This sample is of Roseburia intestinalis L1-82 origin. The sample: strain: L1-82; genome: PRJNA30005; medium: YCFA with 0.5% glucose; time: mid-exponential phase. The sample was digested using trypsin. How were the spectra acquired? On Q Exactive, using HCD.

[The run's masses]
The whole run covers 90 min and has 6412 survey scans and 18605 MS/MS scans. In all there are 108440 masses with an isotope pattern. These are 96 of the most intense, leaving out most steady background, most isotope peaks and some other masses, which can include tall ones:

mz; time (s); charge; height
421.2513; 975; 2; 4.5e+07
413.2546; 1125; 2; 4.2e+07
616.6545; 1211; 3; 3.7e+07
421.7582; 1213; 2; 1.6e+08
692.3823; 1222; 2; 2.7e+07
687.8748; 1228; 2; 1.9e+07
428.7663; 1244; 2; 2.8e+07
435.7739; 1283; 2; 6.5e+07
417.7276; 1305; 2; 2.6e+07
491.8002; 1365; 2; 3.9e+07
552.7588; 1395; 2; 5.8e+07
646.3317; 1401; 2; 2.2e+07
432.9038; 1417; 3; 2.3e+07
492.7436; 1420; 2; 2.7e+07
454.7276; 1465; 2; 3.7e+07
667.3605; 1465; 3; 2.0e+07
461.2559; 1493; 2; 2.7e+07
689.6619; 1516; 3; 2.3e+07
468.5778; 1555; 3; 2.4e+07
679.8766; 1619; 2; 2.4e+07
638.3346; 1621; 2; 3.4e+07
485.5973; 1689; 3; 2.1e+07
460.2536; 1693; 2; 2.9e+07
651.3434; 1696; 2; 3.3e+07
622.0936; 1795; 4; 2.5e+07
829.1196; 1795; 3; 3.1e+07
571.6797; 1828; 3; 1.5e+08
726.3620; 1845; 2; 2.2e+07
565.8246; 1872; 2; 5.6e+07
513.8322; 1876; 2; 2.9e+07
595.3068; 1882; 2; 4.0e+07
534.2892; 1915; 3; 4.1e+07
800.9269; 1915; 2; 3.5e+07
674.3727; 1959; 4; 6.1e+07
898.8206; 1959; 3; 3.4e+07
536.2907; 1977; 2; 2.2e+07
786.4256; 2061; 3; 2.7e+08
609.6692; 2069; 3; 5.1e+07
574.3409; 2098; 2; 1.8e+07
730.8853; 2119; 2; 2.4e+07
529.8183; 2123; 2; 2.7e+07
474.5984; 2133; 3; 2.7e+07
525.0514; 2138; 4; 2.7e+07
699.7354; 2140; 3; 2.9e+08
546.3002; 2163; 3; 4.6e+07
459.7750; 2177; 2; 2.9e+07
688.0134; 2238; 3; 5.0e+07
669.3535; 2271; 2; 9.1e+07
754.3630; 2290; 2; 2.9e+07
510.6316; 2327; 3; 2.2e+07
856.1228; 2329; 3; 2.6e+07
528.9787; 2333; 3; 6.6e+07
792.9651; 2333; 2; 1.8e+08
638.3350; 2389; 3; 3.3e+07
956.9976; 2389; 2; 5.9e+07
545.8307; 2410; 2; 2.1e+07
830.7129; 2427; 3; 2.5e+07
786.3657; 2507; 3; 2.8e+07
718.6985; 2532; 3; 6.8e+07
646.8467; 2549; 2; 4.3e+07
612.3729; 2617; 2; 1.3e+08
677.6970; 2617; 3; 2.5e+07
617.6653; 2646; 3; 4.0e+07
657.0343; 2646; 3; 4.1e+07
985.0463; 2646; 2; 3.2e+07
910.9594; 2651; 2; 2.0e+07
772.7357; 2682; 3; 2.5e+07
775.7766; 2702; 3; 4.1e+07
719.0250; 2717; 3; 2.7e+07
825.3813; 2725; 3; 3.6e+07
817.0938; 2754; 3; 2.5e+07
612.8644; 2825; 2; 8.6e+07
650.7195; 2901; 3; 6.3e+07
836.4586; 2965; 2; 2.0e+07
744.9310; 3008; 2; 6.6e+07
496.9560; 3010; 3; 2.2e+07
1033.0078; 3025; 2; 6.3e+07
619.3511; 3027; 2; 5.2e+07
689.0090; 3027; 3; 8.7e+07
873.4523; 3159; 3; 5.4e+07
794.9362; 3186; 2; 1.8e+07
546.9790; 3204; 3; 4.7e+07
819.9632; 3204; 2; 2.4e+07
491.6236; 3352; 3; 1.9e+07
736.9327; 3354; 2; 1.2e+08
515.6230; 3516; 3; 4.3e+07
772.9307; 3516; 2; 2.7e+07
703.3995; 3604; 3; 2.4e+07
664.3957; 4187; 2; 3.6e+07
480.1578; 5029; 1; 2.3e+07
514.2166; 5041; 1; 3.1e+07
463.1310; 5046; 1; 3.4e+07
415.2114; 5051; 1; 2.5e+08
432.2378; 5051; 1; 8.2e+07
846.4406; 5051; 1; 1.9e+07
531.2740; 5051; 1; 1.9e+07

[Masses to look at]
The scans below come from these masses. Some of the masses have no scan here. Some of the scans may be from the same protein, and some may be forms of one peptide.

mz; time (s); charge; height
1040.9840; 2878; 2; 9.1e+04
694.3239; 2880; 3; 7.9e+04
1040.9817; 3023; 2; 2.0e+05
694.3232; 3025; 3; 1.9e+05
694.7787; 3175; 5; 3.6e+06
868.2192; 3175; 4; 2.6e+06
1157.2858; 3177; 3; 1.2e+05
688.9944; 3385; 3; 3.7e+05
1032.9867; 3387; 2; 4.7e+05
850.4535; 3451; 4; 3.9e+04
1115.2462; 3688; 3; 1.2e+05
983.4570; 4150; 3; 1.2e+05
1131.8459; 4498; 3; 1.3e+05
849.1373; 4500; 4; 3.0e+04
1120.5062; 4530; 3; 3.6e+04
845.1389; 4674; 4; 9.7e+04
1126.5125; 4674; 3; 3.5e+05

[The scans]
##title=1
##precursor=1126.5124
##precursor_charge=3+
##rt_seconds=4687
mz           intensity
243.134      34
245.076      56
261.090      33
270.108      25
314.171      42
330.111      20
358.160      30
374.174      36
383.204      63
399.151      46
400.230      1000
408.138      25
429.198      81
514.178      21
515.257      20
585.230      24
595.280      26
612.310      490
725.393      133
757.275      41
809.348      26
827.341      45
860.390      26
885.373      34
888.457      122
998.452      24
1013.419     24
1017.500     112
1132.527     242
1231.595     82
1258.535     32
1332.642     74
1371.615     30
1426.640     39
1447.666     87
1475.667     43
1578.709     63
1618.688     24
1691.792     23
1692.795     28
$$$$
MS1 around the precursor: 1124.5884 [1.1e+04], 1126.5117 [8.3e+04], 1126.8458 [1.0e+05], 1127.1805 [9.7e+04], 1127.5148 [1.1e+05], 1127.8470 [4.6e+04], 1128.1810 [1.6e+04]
Peptide: ALEDPN[Deamidated]GEWGDKIMELMDTVDEYIPDPQR
Est. probability: 0.90
Source protein: Elongation factor Tu (tuf, C7GG86)
Identified fragments:
| m/z | ion |
|---|---|
| 400.230 | y3 |
| 515.257 | y4 |
| 612.310 | y5 |
| 725.393 | y6 |
| 888.457 | y7 |
| 1017.500 | y8 |
| 1132.527 | y9 |
| 1231.595 | y10 |
| 1332.642 | y11 |
| 1447.666 | y12 |
| 1578.709 | y13 |
| 1691.792 | y14 |
| 314.171 | b3 |
| 429.198 | b4 |
| 827.341 | b8 |
| 1013.419 | b9 |
| 1426.640 | b13 |
| 383.204 | y3-NH3 |
| 595.280 | y5-NH3 |
| 243.134 | int LE |
| 245.076 | int ED |
| 261.090 | int ME |
| 270.108 | int PN[Deamidated]G |
| 358.160 | int LED |
| 374.174 | int IME |
| 399.151 | int PN[Deamidated]GE |
| 408.138 | int DEY |
| 585.230 | int PN[Deamidated]GEW |
| 1692.795 | y14+i |

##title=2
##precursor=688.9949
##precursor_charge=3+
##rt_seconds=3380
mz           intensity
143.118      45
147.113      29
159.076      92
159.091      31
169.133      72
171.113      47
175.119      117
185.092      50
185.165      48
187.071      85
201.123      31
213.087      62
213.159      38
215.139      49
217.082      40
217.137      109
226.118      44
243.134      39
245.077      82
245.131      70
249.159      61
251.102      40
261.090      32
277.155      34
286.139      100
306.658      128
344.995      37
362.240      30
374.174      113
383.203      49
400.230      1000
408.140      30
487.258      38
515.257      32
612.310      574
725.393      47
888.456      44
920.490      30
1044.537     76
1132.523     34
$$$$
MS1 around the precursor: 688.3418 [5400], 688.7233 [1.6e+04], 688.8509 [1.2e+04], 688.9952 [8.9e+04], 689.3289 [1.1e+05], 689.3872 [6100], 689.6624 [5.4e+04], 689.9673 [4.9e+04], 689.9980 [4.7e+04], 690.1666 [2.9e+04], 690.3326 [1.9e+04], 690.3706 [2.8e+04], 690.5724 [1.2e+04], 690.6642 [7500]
Against scan 1, the neutral mass is about 1312.55 Da lighter. Recurring here: that scan's y3, y4, y5, y6, y7 and y9.
Peptide: IMELMDTVDEYIPDPQR
Est. probability: 0.99
Source protein: Elongation factor Tu (tuf, C7GG86)
Identified fragments:
| m/z | ion |
|---|---|
| 175.119 | y1 |
| 400.230 | y3 |
| 515.257 | y4 |
| 612.310 | y5 |
| 306.658 | y5^2 |
| 725.393 | y6 |
| 888.456 | y7 |
| 1132.523 | y9 |
| 245.131 | b2 |
| 374.174 | b3 |
| 487.258 | b4 |
| 383.203 | y3-NH3 |
| 217.137 | a2 |
| 185.092 | int PD-CO |
| 201.123 | int TV |
| 213.087 | int PD |
| 215.139 | int EL-CO |
| 217.082 | int DT |
| 226.118 | int PQ |
| 243.134 | int EL |
| 245.077 | int DE |
| 249.159 | int YI-CO |
| 261.090 | int ME |
| 277.155 | int YI |
| 408.140 | int DEY |

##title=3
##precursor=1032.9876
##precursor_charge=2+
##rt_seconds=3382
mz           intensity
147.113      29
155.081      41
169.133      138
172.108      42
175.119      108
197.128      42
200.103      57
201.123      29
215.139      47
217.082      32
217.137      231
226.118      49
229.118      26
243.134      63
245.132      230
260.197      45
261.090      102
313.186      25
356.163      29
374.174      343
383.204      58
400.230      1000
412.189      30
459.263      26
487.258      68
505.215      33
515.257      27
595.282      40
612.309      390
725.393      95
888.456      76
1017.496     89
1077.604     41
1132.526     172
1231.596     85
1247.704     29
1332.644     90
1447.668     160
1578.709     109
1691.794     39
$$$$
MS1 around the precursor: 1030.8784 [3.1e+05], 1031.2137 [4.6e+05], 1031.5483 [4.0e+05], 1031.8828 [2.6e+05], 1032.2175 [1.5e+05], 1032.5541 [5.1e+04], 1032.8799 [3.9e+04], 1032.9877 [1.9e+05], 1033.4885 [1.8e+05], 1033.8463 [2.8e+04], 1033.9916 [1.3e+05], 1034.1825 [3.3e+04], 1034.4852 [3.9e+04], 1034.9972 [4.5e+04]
Same neutral mass as scan 2, at another charge and at about the same time. The peaks in common include that scan's b4, y1, y3, y4, y5, y6, y7 and y9.
Peptide: IMELMDTVDEYIPDPQR
Est. probability: 0.99
Source protein: Elongation factor Tu (tuf, C7GG86)
Identified fragments:
| m/z | ion |
|---|---|
| 175.119 | y1 |
| 400.230 | y3 |
| 515.257 | y4 |
| 612.309 | y5 |
| 725.393 | y6 |
| 888.456 | y7 |
| 1017.496 | y8 |
| 1132.526 | y9 |
| 1231.596 | y10 |
| 1332.644 | y11 |
| 1447.668 | y12 |
| 1578.709 | y13 |
| 1691.794 | y14 |
| 245.132 | b2 |
| 374.174 | b3 |
| 487.258 | b4 |
| 383.204 | y3-NH3 |
| 595.282 | y5-NH3 |
| 356.163 | b3-H2O |
| 217.137 | a2 |
| 459.263 | a4 |
| 201.123 | int TV |
| 215.139 | int EL-CO |
| 217.082 | int DT |
| 226.118 | int PQ |
| 243.134 | int EL |
| 261.090 | int ME |
| 505.215 | int MELM |

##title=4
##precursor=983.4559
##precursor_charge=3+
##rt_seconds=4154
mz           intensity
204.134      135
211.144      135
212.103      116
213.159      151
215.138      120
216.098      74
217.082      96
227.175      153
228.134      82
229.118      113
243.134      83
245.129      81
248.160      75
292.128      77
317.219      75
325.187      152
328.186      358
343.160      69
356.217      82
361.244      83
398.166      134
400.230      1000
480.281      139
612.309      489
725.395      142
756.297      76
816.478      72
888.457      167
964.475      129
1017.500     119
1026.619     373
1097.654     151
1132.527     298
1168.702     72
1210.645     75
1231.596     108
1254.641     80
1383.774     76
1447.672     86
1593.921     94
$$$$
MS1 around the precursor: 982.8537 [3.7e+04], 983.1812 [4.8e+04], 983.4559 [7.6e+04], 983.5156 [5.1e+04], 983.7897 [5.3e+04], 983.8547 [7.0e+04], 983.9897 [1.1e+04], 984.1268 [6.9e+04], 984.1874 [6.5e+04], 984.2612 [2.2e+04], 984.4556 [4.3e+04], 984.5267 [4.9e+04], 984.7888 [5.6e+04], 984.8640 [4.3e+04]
Against scan 2, this peptide measures about 883.38 Da heavier. Shared peaks include that scan's y3, y5, y6, y7 and y9.
Peptide: PNGEWGDKIMELMDTVDEYIPDPQR
Est. probability: 0.90
Source protein: Elongation factor Tu (tuf, C7GG86)
Identified fragments:
| m/z | ion |
|---|---|
| 400.230 | y3 |
| 612.309 | y5 |
| 725.395 | y6 |
| 888.457 | y7 |
| 1017.500 | y8 |
| 1132.527 | y9 |
| 1231.596 | y10 |
| 1447.672 | y12 |
| 212.103 | b2 |
| 398.166 | b4 |
| 756.297 | b7 |
| 211.144 | int IP |
| 215.138 | int EL-CO |
| 217.082 | int DT |
| 243.134 | int EL |

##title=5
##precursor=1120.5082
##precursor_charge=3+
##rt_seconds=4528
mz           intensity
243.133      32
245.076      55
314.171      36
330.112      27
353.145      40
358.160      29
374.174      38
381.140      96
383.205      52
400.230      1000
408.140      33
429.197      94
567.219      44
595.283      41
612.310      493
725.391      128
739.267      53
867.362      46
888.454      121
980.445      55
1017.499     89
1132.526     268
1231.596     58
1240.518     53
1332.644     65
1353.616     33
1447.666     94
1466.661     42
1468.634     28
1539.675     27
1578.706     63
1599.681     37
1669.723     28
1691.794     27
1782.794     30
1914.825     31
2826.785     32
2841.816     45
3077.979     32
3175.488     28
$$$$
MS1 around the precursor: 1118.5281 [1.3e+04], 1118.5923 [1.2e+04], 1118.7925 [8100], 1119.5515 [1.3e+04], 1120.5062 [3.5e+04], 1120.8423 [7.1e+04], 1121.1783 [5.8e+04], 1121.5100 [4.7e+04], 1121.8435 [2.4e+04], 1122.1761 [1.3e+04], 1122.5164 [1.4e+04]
Against scan 1, this peptide measures about 18.01 Da lighter. Recurring here: scan 1's y7, y8, y9, y10, y11, y12, y13 and y14.
Peptide: ALEDPN[Ammonia-loss]GEWGDKIMELMDTVDEYIPDPQR
Est. probability: 0.60
Source protein: Elongation factor Tu (tuf, C7GG86), if the peptide is right
Identified fragments:
| m/z | ion |
|---|---|
| 400.230 | y3 |
| 612.310 | y5 |
| 725.391 | y6 |
| 888.454 | y7 |
| 1017.499 | y8 |
| 1132.526 | y9 |
| 1231.596 | y10 |
| 1332.644 | y11 |
| 1447.666 | y12 |
| 1578.706 | y13 |
| 1691.794 | y14 |
| 314.171 | b3 |
| 429.197 | b4 |
| 1539.675 | b14 |
| 383.205 | y3-NH3 |
| 595.283 | y5-NH3 |
| 243.133 | int LE |
| 245.076 | int ED |
| 358.160 | int LED |
| 374.174 | int IME |
| 381.140 | int PN[Ammonia-loss]GE |
| 408.140 | int DEY |
| 567.219 | int PN[Ammonia-loss]GEW |

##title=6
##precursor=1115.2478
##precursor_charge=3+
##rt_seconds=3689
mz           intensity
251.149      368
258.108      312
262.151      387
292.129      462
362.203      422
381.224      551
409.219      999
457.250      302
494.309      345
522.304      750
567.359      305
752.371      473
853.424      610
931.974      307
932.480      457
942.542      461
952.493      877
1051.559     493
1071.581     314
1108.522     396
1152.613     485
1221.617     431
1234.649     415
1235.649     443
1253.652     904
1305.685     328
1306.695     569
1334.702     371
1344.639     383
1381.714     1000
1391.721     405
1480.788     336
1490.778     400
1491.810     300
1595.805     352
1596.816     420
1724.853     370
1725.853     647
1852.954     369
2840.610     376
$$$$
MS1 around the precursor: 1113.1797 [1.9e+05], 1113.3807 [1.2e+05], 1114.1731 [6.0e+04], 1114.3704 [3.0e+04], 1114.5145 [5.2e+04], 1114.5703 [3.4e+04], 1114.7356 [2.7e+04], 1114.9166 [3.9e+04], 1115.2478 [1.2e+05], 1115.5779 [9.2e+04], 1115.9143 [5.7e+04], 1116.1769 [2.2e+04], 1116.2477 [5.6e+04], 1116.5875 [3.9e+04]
Peptide: GTLHLNDN[Deamidated]LEILGVKEDVQTTVVTGIEMFR as its M+1 isotope
Est. probability: 0.50
Not ruled out: GTLHLN[Deamidated]DNLEILGVKEDVQTTVVTGIEMFR as its M+1 isotope - 0.40
Source protein: Elongation factor Tu (tuf, C7GG86)
Identified fragments, taking the likeliest candidate:
| m/z | ion |
|---|---|
| 752.371 | y6 |
| 853.424 | y7 |
| 952.493 | y8 |
| 1051.559 | y9 |
| 1152.613 | y10 |
| 1253.652 | y11 |
| 1381.714 | y12 |
| 1480.788 | y13 |
| 1595.805 | y14 |
| 1724.853 | y15 |
| 1852.954 | y16 |
| 409.219 | b4 |
| 522.304 | b5 |
| 1108.522 | b10 |
| 1221.617 | b11 |
| 1334.702 | b12 |
| 1391.721 | b13 |
| 1490.778 | b14 |
| 931.974 | b17^2 |
| 1235.649 | y11-H2O |
| 381.224 | a4 |
| 494.309 | a5 |
| 1306.695 | a12 |
| 251.149 | int LH |
| 932.480 | b17^2+i |
| 1596.816 | y14+i |
| 1725.853 | y15+i |

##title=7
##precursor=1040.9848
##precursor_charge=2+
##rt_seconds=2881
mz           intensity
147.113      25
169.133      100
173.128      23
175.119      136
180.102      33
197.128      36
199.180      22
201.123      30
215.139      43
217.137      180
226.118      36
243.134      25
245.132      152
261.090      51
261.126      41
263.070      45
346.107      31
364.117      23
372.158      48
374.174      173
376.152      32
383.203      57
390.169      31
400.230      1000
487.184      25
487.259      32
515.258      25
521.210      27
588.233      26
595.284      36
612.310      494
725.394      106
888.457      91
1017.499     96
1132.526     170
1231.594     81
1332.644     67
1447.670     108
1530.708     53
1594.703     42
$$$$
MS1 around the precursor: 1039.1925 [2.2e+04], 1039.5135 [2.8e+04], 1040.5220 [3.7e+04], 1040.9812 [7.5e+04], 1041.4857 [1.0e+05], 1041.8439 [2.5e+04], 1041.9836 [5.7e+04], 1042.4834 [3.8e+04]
Compared with scan 2, this peptide measures about 15.99 Da heavier. Recurring here: that scan's b4, y1, y3, y4, y5, y6, y7 and y9.
Peptide: IMELM[Oxidation]DTVDEYIPDPQR
Est. probability: 0.99
Source protein: Elongation factor Tu (tuf, C7GG86)
Identified fragments:
| m/z | ion |
|---|---|
| 175.119 | y1 |
| 400.230 | y3 |
| 515.258 | y4 |
| 612.310 | y5 |
| 725.394 | y6 |
| 888.457 | y7 |
| 1017.499 | y8 |
| 1132.526 | y9 |
| 1231.594 | y10 |
| 1332.644 | y11 |
| 1447.670 | y12 |
| 1594.703 | y13 |
| 245.132 | b2 |
| 374.174 | b3 |
| 487.259 | b4 |
| 383.203 | y3-NH3 |
| 595.284 | y5-NH3 |
| 1530.708 | y13-CH4SO |
| 217.137 | a2 |
| 173.128 | int TV-CO |
| 201.123 | int TV |
| 215.139 | int EL-CO |
| 226.118 | int PQ |
| 243.134 | int EL |
| 261.090 | int ME |
| 261.126 | int LM[Oxidation] |
| 263.070 | int M[Oxidation]D |
| 346.107 | int M[Oxidation]DT-H2O |
| 364.117 | int M[Oxidation]DT |
| 372.158 | int ELM[Oxidation]-H2O |
| 376.152 | int LM[Oxidation]D |
| 390.169 | int ELM[Oxidation] |
| 521.210 | int MELM[Oxidation] |

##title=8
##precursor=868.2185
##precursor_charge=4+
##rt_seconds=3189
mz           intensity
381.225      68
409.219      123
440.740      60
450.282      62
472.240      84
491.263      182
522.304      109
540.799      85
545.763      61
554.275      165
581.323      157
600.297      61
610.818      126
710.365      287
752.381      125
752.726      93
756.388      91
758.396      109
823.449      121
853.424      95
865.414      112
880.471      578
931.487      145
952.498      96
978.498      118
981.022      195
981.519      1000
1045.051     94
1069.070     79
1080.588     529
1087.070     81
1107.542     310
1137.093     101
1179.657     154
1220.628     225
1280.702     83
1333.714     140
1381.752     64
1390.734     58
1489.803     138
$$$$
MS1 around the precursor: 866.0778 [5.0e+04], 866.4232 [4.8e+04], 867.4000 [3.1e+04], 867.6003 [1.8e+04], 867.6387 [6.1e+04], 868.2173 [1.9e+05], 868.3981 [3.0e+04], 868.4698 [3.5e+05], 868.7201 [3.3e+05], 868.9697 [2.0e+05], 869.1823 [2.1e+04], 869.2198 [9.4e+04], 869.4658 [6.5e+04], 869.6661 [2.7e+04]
Peptide: GTLHLNDNLEILGVKEDVQTTVVTGIEMFRK
Est. probability: 0.99
Source protein: Elongation factor Tu (tuf, C7GG86)
Identified fragments:
| m/z | ion |
|---|---|
| 450.282 | y3 |
| 581.323 | y4 |
| 710.365 | y5 |
| 823.449 | y6 |
| 880.471 | y7 |
| 440.740 | y7^2 |
| 981.519 | y8 |
| 491.263 | y8^2 |
| 1080.588 | y9 |
| 540.799 | y9^2 |
| 1179.657 | y10 |
| 1280.702 | y11 |
| 1381.752 | y12 |
| 1069.070 | y19^2 |
| 409.219 | b4 |
| 522.304 | b5 |
| 865.414 | b8 |
| 978.498 | b9 |
| 1107.542 | b10 |
| 554.275 | b10^2 |
| 1220.628 | b11 |
| 610.818 | b11^2 |
| 1333.714 | b12 |
| 1390.734 | b13 |
| 1489.803 | b14 |
| 931.487 | b17^2 |
| 981.022 | b18^2 |
| 1045.051 | b19^2 |
| 545.763 | b10-NH3^2 |
| 1087.070 | b20-NH3^2 |
| 1137.093 | b21-H2O^2 |
| 381.225 | a4 |
| 472.240 | int VKED |

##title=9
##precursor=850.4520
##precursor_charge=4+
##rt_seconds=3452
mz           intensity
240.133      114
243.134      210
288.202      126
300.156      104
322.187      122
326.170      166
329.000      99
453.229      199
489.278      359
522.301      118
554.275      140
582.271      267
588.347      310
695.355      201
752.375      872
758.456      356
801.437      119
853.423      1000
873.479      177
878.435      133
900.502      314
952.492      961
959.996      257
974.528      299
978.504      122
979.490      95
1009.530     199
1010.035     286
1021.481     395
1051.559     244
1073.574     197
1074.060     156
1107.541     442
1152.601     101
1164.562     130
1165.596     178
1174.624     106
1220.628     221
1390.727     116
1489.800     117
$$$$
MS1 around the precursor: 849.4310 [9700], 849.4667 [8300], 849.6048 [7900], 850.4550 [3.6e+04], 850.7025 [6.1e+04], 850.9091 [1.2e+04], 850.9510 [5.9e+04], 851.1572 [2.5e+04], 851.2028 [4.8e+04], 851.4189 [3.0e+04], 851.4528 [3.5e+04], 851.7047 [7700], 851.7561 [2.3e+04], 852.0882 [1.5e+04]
Relative to scan 8, the neutral mass is about 71.07 Da lighter. Recurring here: scan 8's b5, b9, b10, b10^2, b11, b13 and b14. Moved by the same mass, divided by the ion's charge: scan 8's b19^2 to 1009.530 (b18^2 here), y6 to 752.375.
Peptide: GTLHLNDNLEILGVK[Carbamidomethyl]EDVQTTVVTGIEMFR
Est. probability: 0.60
Not ruled out: GTLHLNDNLEILGVKE[Carbamidomethyl]DVQTTVVTGIEMFR - 0.10; GTLHLNDNLEILGVKED[Carbamidomethyl]VQTTVVTGIEMFR - 0.05
Source protein: Elongation factor Tu (tuf, C7GG86), if the peptide is right
Identified fragments, taking the likeliest candidate:
| m/z | ion |
|---|---|
| 322.187 | y2 |
| 453.229 | y3 |
| 582.271 | y4 |
| 695.355 | y5 |
| 752.375 | y6 |
| 853.423 | y7 |
| 952.492 | y8 |
| 1051.559 | y9 |
| 1152.601 | y10 |
| 522.301 | b5 |
| 978.504 | b9 |
| 1107.541 | b10 |
| 554.275 | b10^2 |
| 1220.628 | b11 |
| 1390.727 | b13 |
| 1489.800 | b14 |
| 959.996 | b17^2 |
| 1009.530 | b18^2 |
| 1165.596 | b21-H2O^2 |
| 243.134 | int LE |
| 300.156 | int GIE |
| 1010.035 | b18^2+i |

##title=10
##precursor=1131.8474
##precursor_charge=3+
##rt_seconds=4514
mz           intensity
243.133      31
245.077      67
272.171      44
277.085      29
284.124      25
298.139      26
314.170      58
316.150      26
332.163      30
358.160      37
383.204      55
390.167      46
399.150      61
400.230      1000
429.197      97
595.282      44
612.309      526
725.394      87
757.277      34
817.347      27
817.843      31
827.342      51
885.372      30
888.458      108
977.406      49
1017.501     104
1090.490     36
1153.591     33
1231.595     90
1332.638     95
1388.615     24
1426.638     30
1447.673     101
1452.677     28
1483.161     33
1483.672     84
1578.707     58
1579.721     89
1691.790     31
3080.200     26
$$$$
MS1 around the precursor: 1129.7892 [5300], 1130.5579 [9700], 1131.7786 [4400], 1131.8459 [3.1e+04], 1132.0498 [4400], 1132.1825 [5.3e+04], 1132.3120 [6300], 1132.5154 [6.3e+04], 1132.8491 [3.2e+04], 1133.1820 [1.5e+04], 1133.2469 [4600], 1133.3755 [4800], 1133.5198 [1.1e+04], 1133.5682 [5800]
Against scan 1, this peptide measures about 16.01 Da heavier. Shared peaks include that scan's y6, y7, y8, y10, y11, y12, y13 and y14.
Peptide: ALEDPN[Deamidated]GEWGDKIM[Oxidation]ELMDTVDEYIPDPQR
Est. probability: 0.90
Source protein: Elongation factor Tu (tuf, C7GG86)
Identified fragments:
| m/z | ion |
|---|---|
| 400.230 | y3 |
| 612.309 | y5 |
| 725.394 | y6 |
| 888.458 | y7 |
| 1017.501 | y8 |
| 1231.595 | y10 |
| 1332.638 | y11 |
| 1447.673 | y12 |
| 1578.707 | y13 |
| 1691.790 | y14 |
| 1483.161 | y25^2 |
| 314.170 | b3 |
| 429.197 | b4 |
| 827.342 | b8 |
| 1426.638 | b13 |
| 383.204 | y3-NH3 |
| 595.282 | y5-NH3 |
| 243.133 | int LE |
| 245.077 | int ED |
| 277.085 | int M[Oxidation]E |
| 298.139 | int DTV-H2O |
| 316.150 | int DTV |
| 358.160 | int LED |
| 390.167 | int IM[Oxidation]E |
| 399.150 | int PN[Deamidated]GE |
| 1483.672 | y25^2+i |
| 1579.721 | y13+i |

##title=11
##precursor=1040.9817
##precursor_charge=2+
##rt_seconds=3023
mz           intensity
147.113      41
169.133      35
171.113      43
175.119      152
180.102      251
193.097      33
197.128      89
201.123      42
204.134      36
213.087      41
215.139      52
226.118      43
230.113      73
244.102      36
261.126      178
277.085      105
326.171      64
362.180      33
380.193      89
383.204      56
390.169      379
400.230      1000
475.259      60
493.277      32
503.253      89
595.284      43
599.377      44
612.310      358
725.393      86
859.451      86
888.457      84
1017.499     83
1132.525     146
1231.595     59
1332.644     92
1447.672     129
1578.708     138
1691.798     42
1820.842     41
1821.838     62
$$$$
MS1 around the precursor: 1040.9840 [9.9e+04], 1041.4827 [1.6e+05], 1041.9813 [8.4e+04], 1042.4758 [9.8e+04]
Same precursor as scan 7, but 2 min later. A modification may sit on another residue here, which would move the fragments between the two sites. Shared peaks include scan 7's y5, y6, y7, y8, y9, y10, y11 and y12.
Peptide: IM[Oxidation]ELMDTVDEYIPDPQR
Est. probability: 0.99
Source protein: Elongation factor Tu (tuf, C7GG86)
Identified fragments:
| m/z | ion |
|---|---|
| 175.119 | y1 |
| 400.230 | y3 |
| 612.310 | y5 |
| 725.393 | y6 |
| 888.457 | y7 |
| 1017.499 | y8 |
| 1132.525 | y9 |
| 1231.595 | y10 |
| 1332.644 | y11 |
| 1447.672 | y12 |
| 1578.708 | y13 |
| 1691.798 | y14 |
| 1820.842 | y15 |
| 261.126 | b2 |
| 390.169 | b3 |
| 503.253 | b4 |
| 383.204 | y3-NH3 |
| 595.284 | y5-NH3 |
| 197.128 | b2-CH4SO |
| 326.171 | b3-CH4SO |
| 475.259 | a4 |
| 201.123 | int TV |
| 213.087 | int PD |
| 226.118 | int PQ |
| 277.085 | int M[Oxidation]E |
| 1821.838 | y15+i |

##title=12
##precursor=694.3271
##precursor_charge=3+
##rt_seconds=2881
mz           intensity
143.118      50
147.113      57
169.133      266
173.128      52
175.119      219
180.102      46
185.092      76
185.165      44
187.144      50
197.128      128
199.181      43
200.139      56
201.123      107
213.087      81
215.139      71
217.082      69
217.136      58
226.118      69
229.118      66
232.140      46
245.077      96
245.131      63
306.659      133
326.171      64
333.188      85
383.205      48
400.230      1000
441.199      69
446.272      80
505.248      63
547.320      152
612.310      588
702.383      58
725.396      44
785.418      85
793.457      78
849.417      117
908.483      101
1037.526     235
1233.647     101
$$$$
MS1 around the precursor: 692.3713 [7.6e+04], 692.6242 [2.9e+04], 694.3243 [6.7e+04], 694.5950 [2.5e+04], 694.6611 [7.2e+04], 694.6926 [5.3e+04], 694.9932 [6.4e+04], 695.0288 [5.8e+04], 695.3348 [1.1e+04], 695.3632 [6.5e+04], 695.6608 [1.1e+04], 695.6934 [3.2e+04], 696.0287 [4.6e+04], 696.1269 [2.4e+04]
The same neutral mass as scan 7, at another charge and at about the same time. The peaks in common include that scan's b2, y1, y3, y5 and y6.
Peptide: IMELM[Oxidation]DTVDEYIPDPQR
Est. probability: 0.85
Not ruled out: IM[Oxidation]ELMDTVDEYIPDPQR - 0.05
Source protein: Elongation factor Tu (tuf, C7GG86)
Identified fragments, taking the likeliest candidate:
| m/z | ion |
|---|---|
| 175.119 | y1 |
| 400.230 | y3 |
| 612.310 | y5 |
| 306.659 | y5^2 |
| 725.396 | y6 |
| 245.131 | b2 |
| 383.205 | y3-NH3 |
| 217.136 | a2 |
| 173.128 | int TV-CO |
| 185.092 | int PD-CO |
| 201.123 | int TV |
| 213.087 | int PD |
| 217.082 | int DT |
| 226.118 | int PQ |
| 245.077 | int DE |
| 326.171 | int IPD |

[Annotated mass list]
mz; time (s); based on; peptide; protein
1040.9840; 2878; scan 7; IMELM[Oxidation]DTVDEYIPDPQR; tuf
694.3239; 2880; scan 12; IMELM[Oxidation]DTVDEYIPDPQR (site uncertain); tuf
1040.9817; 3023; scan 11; IM[Oxidation]ELMDTVDEYIPDPQR; tuf
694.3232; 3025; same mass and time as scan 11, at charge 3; IM[Oxidation]ELMDTVDEYIPDPQR; tuf
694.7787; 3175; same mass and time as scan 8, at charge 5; GTLHLNDNLEILGVKEDVQTTVVTGIEMFRK; tuf
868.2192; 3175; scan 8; GTLHLNDNLEILGVKEDVQTTVVTGIEMFRK; tuf
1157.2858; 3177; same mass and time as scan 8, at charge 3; GTLHLNDNLEILGVKEDVQTTVVTGIEMFRK; tuf
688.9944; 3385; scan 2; IMELMDTVDEYIPDPQR; tuf
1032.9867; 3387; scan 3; IMELMDTVDEYIPDPQR; tuf
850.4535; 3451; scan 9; GTLHLNDNLEILGVK[Carbamidomethyl]EDVQTTVVTGIEMFR (uncertain); tuf, if the peptide is right
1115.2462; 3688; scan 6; GTLHLNDN[Deamidated]LEILGVKEDVQTTVVTGIEMFR as its M+1 isotope (uncertain); tuf
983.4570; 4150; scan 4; PNGEWGDKIMELMDTVDEYIPDPQR; tuf
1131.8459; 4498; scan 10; ALEDPN[Deamidated]GEWGDKIM[Oxidation]ELMDTVDEYIPDPQR; tuf
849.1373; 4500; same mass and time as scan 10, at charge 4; ALEDPN[Deamidated]GEWGDKIM[Oxidation]ELMDTVDEYIPDPQR; tuf
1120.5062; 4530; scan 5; ALEDPN[Ammonia-loss]GEWGDKIMELMDTVDEYIPDPQR (uncertain); tuf, if the peptide is right
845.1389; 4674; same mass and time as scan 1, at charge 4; ALEDPN[Deamidated]GEWGDKIMELMDTVDEYIPDPQR; tuf
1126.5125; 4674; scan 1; ALEDPN[Deamidated]GEWGDKIMELMDTVDEYIPDPQR; tuf

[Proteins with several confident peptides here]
- Scans 1, 2, 3, 4, 6, 7, 8, 10, 11 and 12: 5 peptides of Elongation factor Tu (tuf, C7GG86). These scans cover residues 177-205 and 235-265 of its 395 residues. Scans 5 and 9 may belong here too.